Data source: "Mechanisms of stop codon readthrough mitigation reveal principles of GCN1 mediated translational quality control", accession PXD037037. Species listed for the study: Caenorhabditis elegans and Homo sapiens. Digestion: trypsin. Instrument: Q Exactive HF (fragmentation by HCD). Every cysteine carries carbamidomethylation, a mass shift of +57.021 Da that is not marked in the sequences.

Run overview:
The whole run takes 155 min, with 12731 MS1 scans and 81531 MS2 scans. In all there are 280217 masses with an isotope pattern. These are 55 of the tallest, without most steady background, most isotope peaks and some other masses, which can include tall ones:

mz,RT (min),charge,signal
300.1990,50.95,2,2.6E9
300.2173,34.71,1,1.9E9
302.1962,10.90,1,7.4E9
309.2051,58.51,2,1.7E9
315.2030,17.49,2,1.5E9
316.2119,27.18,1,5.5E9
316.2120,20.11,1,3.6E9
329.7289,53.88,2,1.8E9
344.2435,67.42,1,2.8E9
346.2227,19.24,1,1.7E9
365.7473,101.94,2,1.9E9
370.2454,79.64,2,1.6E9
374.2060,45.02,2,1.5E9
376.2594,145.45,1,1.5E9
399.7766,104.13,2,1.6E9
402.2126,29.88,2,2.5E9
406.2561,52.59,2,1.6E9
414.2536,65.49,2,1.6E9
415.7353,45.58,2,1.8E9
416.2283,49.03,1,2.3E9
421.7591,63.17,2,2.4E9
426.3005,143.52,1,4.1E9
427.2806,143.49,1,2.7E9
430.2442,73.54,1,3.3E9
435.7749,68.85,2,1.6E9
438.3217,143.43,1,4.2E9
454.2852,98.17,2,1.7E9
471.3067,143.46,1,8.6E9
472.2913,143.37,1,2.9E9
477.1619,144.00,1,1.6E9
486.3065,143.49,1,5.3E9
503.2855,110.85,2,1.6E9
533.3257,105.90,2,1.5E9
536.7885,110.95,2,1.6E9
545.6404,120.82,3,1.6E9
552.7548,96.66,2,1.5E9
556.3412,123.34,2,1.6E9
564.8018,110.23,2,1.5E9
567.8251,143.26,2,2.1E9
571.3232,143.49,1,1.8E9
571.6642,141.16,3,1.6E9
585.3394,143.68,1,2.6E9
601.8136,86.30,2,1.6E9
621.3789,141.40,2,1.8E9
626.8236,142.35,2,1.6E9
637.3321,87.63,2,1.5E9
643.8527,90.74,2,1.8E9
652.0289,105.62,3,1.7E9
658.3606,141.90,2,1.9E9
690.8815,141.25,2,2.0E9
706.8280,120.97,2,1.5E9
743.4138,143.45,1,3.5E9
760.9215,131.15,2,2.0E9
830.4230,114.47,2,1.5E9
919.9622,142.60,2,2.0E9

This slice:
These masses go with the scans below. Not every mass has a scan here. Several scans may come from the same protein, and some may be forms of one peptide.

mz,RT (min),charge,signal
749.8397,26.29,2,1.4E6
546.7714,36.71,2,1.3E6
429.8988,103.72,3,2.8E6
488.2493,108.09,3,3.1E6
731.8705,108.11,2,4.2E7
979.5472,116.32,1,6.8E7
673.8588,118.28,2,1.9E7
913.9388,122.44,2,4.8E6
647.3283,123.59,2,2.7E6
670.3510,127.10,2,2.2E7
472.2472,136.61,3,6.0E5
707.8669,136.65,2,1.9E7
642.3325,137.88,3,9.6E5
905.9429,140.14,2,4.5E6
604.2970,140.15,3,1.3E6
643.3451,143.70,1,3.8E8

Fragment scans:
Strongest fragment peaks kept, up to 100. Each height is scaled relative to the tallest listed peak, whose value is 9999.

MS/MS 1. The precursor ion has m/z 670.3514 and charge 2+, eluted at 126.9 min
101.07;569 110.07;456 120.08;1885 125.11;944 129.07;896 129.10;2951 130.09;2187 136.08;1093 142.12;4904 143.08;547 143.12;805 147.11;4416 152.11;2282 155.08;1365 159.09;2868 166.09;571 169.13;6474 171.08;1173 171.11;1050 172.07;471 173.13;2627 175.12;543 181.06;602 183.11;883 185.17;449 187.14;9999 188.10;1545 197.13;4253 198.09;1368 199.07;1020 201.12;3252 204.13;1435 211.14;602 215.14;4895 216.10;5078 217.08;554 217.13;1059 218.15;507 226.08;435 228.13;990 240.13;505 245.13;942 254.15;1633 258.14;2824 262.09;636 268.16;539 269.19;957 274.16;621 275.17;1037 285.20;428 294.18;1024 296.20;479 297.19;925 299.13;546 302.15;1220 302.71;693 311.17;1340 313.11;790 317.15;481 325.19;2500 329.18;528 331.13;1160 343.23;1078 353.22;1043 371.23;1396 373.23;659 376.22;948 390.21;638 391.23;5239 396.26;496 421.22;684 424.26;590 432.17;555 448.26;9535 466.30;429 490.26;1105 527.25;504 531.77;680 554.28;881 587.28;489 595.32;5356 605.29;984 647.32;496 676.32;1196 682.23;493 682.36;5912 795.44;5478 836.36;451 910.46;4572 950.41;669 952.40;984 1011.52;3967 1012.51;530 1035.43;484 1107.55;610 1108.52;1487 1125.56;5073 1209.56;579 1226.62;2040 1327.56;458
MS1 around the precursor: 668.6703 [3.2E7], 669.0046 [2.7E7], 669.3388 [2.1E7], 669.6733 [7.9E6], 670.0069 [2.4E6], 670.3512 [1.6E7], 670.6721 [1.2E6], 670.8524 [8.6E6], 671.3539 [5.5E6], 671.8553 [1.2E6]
Annotation:
147.11 y1+ +K
294.18 y2+ +F
682.36 y5+ +KEM
795.44 y6+ +I
1011.52 y8+ +ES
329.18 b3+ +QLS
129.10 y1-H2O+
130.09 y1-NH3+
311.17 b3-H2O+
527.25 b5-H2O+
101.07 a1+
120.08 imm. F
Suggested sequence: QLSESIKEMFK
Assignment confidence: toss-up, 55%
Also possible: QSLESIKEMFK (toss-up, 40%)
These differ by one swap of neighbours.
Protein: 45 kDa calcium-binding protein (C56C10.9, Q18887), if the peptide is right

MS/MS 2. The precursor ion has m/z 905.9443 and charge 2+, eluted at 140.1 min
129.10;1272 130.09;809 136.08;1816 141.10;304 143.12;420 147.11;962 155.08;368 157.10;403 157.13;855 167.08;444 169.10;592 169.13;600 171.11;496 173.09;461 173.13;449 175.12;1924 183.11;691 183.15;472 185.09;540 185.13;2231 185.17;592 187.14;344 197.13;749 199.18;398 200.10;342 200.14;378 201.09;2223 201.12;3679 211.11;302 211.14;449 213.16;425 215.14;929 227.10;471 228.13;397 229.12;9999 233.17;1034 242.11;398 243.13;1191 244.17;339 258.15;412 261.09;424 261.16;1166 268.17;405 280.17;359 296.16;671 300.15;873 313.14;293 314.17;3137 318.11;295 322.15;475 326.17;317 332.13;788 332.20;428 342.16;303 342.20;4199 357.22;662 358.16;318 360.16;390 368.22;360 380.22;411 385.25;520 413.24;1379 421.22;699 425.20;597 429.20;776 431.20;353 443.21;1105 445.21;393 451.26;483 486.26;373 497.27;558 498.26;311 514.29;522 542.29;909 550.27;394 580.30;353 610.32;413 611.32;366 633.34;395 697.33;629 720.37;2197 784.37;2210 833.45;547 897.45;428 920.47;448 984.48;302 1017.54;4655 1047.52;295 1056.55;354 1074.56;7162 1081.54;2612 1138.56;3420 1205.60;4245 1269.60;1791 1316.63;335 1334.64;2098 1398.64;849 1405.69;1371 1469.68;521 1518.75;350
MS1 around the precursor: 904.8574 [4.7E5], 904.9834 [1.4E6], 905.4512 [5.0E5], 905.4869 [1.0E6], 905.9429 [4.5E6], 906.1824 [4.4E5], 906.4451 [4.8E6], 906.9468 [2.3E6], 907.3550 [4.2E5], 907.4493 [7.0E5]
Annotation:
175.12 y1+ +R
322.15 y2+ +M[+15.9949]
421.22 y3+ +V
550.27 y4+ +E
697.33 y5+ +F
784.37 y6+ +S
897.45 y7+ +I
984.48 y8+ +S
1081.54 y9+ +P
1138.56 y10+ +G
1269.60 y11+ +M
1398.64 y12+ +E
1469.68 y13+ +A
229.12 b2+ +VE
342.20 b3+ +L
413.24 b4+ +A
542.29 b5+ +E
357.22 y3-CH4SO+
486.26 y4-CH4SO+
633.34 y5-CH4SO+
720.37 y6-CH4SO+
833.45 y7-CH4SO+
1017.54 y9-CH4SO+
1074.56 y10-CH4SO+
1205.60 y11-CH4SO+
1334.64 y12-CH4SO+
1405.69 y13-CH4SO+
211.11 b2-H2O+
201.12 a2+
514.29 a5+
242.11 internal GPS
296.16 internal ELA-H2O
314.17 internal ELA
318.11 internal EMG
332.13 internal AEM
443.21 internal ELAE
445.21 internal LAEM
Suggested sequence: VELAEMGPSISFEVM[+15.9949]R
Assignment confidence: near certain, 99%
Protein: Ribosome production factor 2 homolog (Y54E10A.10, Q9N3F0)

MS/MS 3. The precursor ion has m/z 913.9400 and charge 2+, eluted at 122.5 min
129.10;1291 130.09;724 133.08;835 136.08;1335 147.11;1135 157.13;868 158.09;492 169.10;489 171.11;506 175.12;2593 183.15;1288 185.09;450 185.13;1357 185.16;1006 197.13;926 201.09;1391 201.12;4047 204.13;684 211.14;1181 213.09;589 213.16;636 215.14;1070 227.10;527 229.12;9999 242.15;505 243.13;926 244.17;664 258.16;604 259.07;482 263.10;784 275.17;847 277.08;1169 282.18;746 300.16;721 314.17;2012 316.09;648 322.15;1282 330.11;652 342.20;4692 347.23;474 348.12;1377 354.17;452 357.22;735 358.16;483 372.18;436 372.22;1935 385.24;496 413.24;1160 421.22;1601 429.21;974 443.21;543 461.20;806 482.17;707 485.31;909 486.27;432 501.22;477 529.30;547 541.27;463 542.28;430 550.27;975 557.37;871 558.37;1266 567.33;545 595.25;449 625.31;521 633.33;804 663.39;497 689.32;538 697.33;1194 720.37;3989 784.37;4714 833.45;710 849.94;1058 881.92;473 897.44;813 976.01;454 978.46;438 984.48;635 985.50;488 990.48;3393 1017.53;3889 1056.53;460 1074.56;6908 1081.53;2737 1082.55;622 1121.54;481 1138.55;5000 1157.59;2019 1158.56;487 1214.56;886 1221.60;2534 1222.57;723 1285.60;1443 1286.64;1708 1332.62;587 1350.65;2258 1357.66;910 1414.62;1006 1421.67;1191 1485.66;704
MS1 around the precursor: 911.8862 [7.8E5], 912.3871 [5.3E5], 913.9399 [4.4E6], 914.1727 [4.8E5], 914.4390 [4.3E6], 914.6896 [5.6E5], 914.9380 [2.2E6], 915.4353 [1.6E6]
Relative to scan 2, the neutral mass is about 15.99 Da heavier. Recurring here: that scan's y3+, y4+, y5+, y6+, y7+, y8+, y9+ and y10+. Moved by the same mass: that scan's y11+ to 1285.60, y12+ to 1414.62, y13+ to 1485.66.
Annotation:
175.12 y1+ +R
322.15 y2+ +M[+15.9949]
421.22 y3+ +V
550.27 y4+ +E
697.33 y5+ +F
784.37 y6+ +S
897.44 y7+ +I
984.48 y8+ +S
1081.53 y9+ +P
541.27 y9++
1138.55 y10+ +G
1285.60 y11+ +M[+15.9949]
1414.62 y12+ +E
1485.66 y13+ +A
229.12 b2+ +VE
342.20 b3+ +L
413.24 b4+ +A
542.28 b5+ +E
689.32 b6+ +M[+15.9949]
158.09 y1-NH3+
258.16 y2-CH4SO+
357.22 y3-CH4SO+
486.27 y4-CH4SO+
633.33 y5-CH4SO+
720.37 y6-CH4SO+
833.45 y7-CH4SO+
1017.53 y9-CH4SO+
1074.56 y10-CH4SO+
1121.54 y10-NH3+
1221.60 y11-CH4SO+
1421.67 y13-CH4SO+
201.12 a2+
385.24 a4+
314.17 internal ELA
330.11 internal AEM[+15.9949]-H2O
348.12 internal AEM[+15.9949]
461.20 internal LAEM[+15.9949]
Suggested sequence: VELAEM[+15.9949]GPSISFEVM[+15.9949]R
Assignment confidence: near certain, 99%
Protein: Ribosome production factor 2 homolog (Y54E10A.10, Q9N3F0)

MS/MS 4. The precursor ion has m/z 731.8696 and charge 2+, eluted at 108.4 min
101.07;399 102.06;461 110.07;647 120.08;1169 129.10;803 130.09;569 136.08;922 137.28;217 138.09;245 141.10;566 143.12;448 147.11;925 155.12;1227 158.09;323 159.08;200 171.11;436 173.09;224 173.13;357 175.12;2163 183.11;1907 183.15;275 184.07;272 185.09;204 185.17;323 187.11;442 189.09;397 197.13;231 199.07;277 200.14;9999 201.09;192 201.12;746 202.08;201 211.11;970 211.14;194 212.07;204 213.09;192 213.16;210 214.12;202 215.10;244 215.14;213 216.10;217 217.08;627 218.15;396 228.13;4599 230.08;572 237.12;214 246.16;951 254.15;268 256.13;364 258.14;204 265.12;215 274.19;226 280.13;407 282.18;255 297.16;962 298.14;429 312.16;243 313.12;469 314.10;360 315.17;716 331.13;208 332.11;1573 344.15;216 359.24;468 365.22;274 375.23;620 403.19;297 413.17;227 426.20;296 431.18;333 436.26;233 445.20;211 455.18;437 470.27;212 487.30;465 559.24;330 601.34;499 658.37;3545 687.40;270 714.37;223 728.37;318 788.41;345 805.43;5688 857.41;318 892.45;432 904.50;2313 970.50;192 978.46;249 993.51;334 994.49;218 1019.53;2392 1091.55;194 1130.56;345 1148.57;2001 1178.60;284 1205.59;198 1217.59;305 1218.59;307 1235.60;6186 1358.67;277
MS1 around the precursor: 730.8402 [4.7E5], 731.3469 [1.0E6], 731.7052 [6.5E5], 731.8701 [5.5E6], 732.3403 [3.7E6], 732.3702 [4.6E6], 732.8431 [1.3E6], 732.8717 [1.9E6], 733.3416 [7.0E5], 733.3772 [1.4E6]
Annotation:
175.12 y1+ +R
246.16 y2+ +A
359.24 y3+ +L
487.30 y4+ +Q
601.34 y5+ +N
658.37 y6+ +G
805.43 y7+ +F
904.50 y8+ +V
1019.53 y9+ +D
1148.57 y10+ +E
1235.60 y11+ +S
228.13 b2+ +NL
315.17 b3+ +S
559.24 b5+ +ED
1217.59 b11+
158.09 y1-NH3+
470.27 y4-NH3+
788.41 y7-NH3+
1130.56 y10-H2O+
1218.59 y11-NH3+
211.11 b2-NH3+
297.16 b3-H2O+
298.14 b3-NH3+
426.20 b4-H2O+
200.14 a2+
173.13 internal LS-CO
183.11 internal LS-H2O
187.11 internal DV-CO
189.09 internal SE-CO
199.07 internal SE-H2O
201.12 internal LS
215.10 internal DV
217.08 internal SE
314.10 internal SED-H2O
332.11 internal SED
431.18 internal SEDV
101.07 imm. Q
102.06 imm. E
120.08 imm. F
Suggested sequence: NLSEDVFGNQLAR
Assignment confidence: near certain, 99%
Protein: Ribosome production factor 2 homolog (Y54E10A.10, Q9N3F0)

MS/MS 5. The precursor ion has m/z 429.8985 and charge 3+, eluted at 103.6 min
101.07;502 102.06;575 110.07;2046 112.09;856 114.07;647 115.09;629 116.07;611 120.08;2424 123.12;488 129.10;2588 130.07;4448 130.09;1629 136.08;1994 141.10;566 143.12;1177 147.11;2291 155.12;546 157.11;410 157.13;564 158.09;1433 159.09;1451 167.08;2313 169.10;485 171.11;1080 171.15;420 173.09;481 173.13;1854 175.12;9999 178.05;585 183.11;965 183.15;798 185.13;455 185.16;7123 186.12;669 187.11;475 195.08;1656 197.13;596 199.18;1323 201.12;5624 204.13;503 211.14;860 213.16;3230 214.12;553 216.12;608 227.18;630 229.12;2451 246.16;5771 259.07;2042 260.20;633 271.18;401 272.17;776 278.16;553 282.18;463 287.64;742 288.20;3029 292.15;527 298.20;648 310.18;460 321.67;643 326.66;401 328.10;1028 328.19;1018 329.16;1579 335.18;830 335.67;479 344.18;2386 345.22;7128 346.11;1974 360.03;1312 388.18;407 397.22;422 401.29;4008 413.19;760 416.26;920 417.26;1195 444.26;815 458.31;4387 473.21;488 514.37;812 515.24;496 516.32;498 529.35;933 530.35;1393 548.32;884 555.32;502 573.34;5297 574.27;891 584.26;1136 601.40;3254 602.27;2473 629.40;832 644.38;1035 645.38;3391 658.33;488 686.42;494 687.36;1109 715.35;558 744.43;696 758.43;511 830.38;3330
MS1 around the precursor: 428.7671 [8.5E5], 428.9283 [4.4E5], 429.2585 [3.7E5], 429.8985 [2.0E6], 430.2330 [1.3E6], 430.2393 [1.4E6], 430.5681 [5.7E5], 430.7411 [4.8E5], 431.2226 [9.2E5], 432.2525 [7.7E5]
Annotation:
175.12 y1+ +R
246.16 y2+ +A
345.22 y3+ +V
458.31 y4+ +L
573.34 y5+ +D
686.42 y6+ +L
329.16 b3+ +GDR
515.24 b4+ +W
602.27 b5+ +S
715.35 b6+ +L
830.38 b7+ +D
157.11 y1-H2O+
158.09 y1-NH3+
555.32 y5-H2O+
584.26 b5-H2O+
574.27 a5+
687.36 a6+
112.09 imm. R-NH3
159.09 imm. W
Suggested sequence: GDRWSLDLVAR
Assignment confidence: near certain, 99%
Protein: Galectin (lec-4, Q18625)

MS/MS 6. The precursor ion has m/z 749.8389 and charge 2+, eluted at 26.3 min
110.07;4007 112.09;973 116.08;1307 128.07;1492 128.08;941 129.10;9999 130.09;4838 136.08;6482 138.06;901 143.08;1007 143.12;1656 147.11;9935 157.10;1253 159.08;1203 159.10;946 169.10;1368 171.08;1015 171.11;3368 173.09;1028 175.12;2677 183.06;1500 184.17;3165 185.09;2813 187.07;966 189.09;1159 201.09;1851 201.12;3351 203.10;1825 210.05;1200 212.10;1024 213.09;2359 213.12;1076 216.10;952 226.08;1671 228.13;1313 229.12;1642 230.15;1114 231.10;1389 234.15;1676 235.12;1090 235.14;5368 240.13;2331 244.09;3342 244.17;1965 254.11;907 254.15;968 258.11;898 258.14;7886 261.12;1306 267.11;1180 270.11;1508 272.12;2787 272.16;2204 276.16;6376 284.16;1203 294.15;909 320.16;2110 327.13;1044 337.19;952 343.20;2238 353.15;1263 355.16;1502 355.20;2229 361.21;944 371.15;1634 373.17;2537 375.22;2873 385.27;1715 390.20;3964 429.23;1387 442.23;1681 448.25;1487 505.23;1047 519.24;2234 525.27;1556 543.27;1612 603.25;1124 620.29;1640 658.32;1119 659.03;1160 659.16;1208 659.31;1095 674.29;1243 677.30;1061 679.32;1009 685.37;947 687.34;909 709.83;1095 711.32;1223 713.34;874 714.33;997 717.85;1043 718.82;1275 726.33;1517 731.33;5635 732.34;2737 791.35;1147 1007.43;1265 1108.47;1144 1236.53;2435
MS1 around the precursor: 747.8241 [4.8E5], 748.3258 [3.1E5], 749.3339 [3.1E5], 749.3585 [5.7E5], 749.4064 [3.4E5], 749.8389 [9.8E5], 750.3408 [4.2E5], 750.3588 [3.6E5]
Annotation:
147.11 y1+ +K
276.16 y2+ +E
505.23 y4+ +ND
677.30 y6+ +AT
791.35 y7+ +N
1007.43 y9+ +SE
1236.53 y12+ +GAT
320.16 b3+ +VYG
1108.47 b11+
129.10 y1-H2O+
130.09 y1-NH3+
258.14 y2-H2O+
373.17 y3-H2O+
659.31 y6-H2O+
235.14 a2+
136.08 imm. Y
Suggested sequence: VYGATSENATNDEK
Assignment confidence: near certain, 99%
Protein: JNK-interacting protein (unc-16, P34609)

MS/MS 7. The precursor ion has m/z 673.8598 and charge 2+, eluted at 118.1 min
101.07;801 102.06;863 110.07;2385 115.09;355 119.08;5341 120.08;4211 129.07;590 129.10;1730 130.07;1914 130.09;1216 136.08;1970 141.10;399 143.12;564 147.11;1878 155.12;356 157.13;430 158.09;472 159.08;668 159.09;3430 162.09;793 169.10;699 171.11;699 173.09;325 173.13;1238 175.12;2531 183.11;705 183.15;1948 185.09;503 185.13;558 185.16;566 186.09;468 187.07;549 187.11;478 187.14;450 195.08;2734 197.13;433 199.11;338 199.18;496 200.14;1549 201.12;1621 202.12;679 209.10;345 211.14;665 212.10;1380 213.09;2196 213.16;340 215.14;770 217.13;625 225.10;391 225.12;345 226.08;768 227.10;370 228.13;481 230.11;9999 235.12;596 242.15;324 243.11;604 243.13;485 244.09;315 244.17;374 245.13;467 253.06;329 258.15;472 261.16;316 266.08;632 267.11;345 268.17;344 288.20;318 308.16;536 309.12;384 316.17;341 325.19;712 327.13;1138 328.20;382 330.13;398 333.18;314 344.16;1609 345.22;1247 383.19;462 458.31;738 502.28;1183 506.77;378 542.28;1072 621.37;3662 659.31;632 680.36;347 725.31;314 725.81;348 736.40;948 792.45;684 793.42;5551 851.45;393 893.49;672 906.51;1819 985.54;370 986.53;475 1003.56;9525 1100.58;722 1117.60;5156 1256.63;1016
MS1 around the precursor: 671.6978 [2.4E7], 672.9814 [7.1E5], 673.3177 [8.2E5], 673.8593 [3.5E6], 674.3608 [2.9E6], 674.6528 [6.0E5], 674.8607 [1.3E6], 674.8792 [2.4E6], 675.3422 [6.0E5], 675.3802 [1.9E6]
Annotation:
175.12 y1+ +R
288.20 y2+ +L
345.22 y3+ +G
458.31 y4+ +I
621.37 y5+ +Y
736.40 y6+ +D
793.42 y7+ +G
906.51 y8+ +I
1003.56 y9+ +P
502.28 y9++
1117.60 y10+ +N
230.11 b2+ +TQ
344.16 b3+ +N
158.09 y1-NH3+
328.20 y3-NH3+
985.54 y9-H2O+
986.53 y9-NH3+
1100.58 y10-NH3+
212.10 b2-H2O+
213.09 b2-NH3+
327.13 b3-NH3+
202.12 a2+
316.17 a3+
143.12 internal IG-CO
171.11 internal IG
183.15 internal PI-CO
211.14 internal PI
243.11 internal QN
268.17 internal PIG
325.19 internal NPI
383.19 internal PIGD
101.07 imm. Q
136.08 imm. Y
Suggested sequence: TQNPIGDYIGLR
Assignment confidence: near certain, 99%
Protein: Galectin (lec-4, Q18625)

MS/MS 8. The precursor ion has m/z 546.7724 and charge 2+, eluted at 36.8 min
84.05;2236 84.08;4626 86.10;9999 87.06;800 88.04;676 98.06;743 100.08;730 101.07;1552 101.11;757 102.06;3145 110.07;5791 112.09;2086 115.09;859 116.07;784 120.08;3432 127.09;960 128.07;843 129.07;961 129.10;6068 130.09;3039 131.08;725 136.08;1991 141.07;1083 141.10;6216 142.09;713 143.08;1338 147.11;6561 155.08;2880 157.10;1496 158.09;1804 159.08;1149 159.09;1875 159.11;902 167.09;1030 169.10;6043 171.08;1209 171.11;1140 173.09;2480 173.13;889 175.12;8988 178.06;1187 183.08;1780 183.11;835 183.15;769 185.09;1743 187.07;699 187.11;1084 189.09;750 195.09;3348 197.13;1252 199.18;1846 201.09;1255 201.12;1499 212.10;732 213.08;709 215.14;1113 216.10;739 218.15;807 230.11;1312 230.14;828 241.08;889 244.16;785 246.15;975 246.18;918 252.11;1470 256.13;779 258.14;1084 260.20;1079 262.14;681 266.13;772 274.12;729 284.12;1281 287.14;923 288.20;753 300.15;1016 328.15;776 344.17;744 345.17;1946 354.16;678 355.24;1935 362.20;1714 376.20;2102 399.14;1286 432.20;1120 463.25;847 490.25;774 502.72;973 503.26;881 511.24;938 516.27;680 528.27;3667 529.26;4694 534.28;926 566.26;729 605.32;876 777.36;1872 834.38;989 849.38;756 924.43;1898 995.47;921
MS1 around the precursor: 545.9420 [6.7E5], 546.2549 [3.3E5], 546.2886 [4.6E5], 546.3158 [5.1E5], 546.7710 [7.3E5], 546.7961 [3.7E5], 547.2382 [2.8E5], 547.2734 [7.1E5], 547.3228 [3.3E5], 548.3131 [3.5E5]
Annotation:
147.11 y1+ +K
218.15 y2+ +A
362.20 y4+ +GS
463.25 y5+ +T
534.28 y6+ +A
605.32 y7+ +A
777.36 y9+ +GD
924.43 y10+ +F
995.47 y11+ +A
169.10 b2+ +PA
129.10 y1-H2O+
130.09 y1-NH3+
201.12 y2-NH3+
345.17 y4-NH3+
516.27 y6-H2O+
141.10 a2+
216.10 internal GSA
230.11 internal ATG
84.08 imm. K-NH3
88.04 imm. D
101.11 imm. K
120.08 imm. F
Suggested sequence: PAFGDAATGSAK
Assignment confidence: near certain, 99%
Protein: J domain-containing protein (dnj-25, A0A486WXP9)

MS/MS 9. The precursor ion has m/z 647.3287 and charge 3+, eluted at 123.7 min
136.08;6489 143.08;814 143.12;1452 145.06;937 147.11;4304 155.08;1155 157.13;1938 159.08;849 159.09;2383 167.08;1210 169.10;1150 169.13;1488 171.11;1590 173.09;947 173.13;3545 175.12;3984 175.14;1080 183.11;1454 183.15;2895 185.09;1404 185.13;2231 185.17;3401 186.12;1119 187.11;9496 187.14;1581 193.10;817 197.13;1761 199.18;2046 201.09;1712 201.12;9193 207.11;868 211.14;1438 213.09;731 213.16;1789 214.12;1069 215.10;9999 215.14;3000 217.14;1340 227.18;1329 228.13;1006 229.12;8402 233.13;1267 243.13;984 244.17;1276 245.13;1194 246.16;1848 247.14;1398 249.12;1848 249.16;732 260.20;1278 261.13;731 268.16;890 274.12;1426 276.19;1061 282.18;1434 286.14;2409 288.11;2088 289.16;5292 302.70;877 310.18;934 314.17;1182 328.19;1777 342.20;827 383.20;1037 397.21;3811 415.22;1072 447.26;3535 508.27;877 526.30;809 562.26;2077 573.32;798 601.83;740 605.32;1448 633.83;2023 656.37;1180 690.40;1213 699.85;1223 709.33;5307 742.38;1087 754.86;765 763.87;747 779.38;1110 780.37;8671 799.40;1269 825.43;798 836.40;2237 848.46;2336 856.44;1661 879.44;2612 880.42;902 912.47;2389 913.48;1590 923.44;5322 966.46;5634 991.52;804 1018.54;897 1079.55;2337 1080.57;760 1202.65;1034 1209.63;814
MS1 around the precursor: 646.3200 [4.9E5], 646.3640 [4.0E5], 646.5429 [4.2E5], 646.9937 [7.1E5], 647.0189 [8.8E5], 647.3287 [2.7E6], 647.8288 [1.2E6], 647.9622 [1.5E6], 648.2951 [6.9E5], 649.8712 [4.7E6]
Annotation:
147.11 y1+ +K
825.43 y6+
912.47 y7+ +S
1209.63 y10+ +PSI
605.32 y10++
633.83 y11++ +G
763.87 y13++ +EM
229.12 b2+ +VE
342.20 b3+ +L
848.46 y7-CH4SO+
573.32 y10-CH4SO++
1202.65 y11-CH4SO+
601.83 y11-CH4SO++
754.86 y13-H2O++
201.12 a2+
Suggested sequence: VELAEMGPSISFEVM[+15.9949]RK with an M+1 precursor
Assignment confidence: very likely, 85%
Protein: Ribosome production factor 2 homolog (Y54E10A.10, Q9N3F0)

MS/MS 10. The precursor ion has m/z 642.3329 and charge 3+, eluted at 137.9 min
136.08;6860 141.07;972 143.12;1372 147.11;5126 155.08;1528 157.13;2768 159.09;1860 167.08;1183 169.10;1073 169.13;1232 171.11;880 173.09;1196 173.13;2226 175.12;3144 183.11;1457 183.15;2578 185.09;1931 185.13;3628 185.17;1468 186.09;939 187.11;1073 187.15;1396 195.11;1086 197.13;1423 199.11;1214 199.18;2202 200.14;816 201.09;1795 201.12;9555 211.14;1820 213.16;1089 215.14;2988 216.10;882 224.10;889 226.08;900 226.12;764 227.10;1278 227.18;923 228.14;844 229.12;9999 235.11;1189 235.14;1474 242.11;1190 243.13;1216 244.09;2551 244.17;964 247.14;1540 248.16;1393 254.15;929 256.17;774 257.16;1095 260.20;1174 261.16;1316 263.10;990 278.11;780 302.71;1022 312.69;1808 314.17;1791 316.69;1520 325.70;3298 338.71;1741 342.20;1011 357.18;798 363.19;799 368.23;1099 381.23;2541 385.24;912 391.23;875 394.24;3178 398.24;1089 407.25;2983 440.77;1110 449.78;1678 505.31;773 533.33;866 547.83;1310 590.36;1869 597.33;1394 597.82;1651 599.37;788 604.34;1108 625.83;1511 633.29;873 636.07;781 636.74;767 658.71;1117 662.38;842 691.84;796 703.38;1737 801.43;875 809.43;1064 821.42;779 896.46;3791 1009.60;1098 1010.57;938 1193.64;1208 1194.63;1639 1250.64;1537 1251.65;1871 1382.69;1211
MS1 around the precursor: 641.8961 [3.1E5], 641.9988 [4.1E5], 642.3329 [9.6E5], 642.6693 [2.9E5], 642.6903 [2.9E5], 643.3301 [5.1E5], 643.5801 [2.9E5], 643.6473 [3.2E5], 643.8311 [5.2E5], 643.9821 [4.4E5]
Annotation:
147.11 y1+ +K
533.33 y4+ +VMR
662.38 y5+ +E
809.43 y6+ +F
896.46 y7+ +S
1193.64 y10+ +PSI
597.33 y10++
1250.64 y11+ +G
625.83 y11++
229.12 b2+ +VE
342.20 b3+ +L
201.12 a2+
224.10 internal GPS-H2O
242.11 internal GPS
314.17 internal ELA
1194.63 y10+ isotope
1251.65 y11+ isotope
Suggested sequence: VELAEMGPSISFEVMRK with an M+2 precursor
Assignment confidence: near certain, 99%
Protein: Ribosome production factor 2 homolog (Y54E10A.10, Q9N3F0)

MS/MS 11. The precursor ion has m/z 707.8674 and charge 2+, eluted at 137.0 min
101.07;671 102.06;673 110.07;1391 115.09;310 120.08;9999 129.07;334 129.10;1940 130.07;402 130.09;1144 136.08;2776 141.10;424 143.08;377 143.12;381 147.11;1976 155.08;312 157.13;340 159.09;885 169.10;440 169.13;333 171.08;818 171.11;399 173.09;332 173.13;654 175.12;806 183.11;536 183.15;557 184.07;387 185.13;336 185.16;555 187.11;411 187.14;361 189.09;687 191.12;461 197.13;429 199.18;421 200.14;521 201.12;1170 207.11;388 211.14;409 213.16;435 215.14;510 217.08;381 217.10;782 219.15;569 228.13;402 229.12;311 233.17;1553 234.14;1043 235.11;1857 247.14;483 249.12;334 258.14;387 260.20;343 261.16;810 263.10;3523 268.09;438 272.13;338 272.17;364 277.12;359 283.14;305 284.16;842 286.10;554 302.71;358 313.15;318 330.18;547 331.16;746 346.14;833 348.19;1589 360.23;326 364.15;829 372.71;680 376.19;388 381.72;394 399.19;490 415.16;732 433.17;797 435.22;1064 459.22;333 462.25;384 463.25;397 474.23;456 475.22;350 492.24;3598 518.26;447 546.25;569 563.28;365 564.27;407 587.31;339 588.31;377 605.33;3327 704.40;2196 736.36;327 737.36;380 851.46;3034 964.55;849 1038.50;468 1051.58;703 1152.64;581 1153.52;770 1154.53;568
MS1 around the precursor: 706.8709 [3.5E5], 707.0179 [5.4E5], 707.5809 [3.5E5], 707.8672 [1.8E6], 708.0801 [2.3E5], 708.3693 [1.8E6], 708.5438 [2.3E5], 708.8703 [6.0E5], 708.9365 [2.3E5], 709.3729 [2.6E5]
Annotation:
147.11 y1+ +K
234.14 y2+ +S
348.19 y3+ +N
435.22 y4+ +S
492.24 y5+ +G
605.33 y6+ +L
704.40 y7+ +V
851.46 y8+ +F
964.55 y9+ +L
1051.58 y10+ +S
1152.64 y11+ +T
263.10 b2+ +FD
364.15 b3+ +T
564.27 b5+ +SL
129.10 y1-H2O+
130.09 y1-NH3+
330.18 y3-H2O+
331.16 y3-NH3+
474.23 y5-H2O+
475.22 y5-NH3+
587.31 y6-H2O+
588.31 y6-NH3+
346.14 b3-H2O+
433.17 b4-H2O+
546.25 b5-H2O+
235.11 a2+
143.12 internal LG-CO
171.08 internal TS-H2O
171.11 internal LG
173.13 internal SL-CO
183.11 internal SL-H2O
185.16 internal VL-CO
189.09 internal TS
201.12 internal SL
213.16 internal VL
219.15 internal FV-CO
233.17 internal LF-CO
247.14 internal FV
258.14 internal LGS
261.16 internal LF
360.23 internal LFV
120.08 imm. F
Suggested sequence: FDTSLFVLGSNSK
Assignment confidence: near certain, 99%
Protein: Ribosome production factor 2 homolog (Y54E10A.10, Q9N3F0)

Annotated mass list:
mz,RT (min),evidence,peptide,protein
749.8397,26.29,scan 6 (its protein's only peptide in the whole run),VYGATSENATNDEK,unc-16 (rests on one peptide)
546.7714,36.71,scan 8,PAFGDAATGSAK,dnj-25
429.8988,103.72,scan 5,GDRWSLDLVAR,lec-4
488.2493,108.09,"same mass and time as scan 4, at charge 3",NLSEDVFGNQLAR,Y54E10A.10
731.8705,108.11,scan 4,NLSEDVFGNQLAR,Y54E10A.10
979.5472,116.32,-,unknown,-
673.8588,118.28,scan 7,TQNPIGDYIGLR,lec-4
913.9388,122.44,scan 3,VELAEM[+15.9949]GPSISFEVM[+15.9949]R,Y54E10A.10
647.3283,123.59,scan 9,VELAEMGPSISFEVM[+15.9949]RK with an M+1 precursor,Y54E10A.10
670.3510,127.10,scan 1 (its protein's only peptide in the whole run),QLSESIKEMFK (uncertain),"C56C10.9, if the peptide is right (rests on one peptide)"
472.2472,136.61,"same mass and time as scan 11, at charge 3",FDTSLFVLGSNSK,Y54E10A.10
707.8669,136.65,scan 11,FDTSLFVLGSNSK,Y54E10A.10
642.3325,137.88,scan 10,VELAEMGPSISFEVMRK with an M+2 precursor,Y54E10A.10
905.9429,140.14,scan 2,VELAEMGPSISFEVM[+15.9949]R,Y54E10A.10
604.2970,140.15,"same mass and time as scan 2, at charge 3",VELAEMGPSISFEVM[+15.9949]R,Y54E10A.10
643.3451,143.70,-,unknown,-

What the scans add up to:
- Scans 2, 3, 4, 9, 10 and 11: 4 peptides of Ribosome production factor 2 homolog (Y54E10A.10, Q9N3F0). These scans cover residues 82-94, 210-226 and 251-263 of its 297 residues.
- Scans 5 and 7: 2 peptides of Galectin (lec-4, Q18625). These scans cover residues 177-187 and 258-269 of its 283 residues.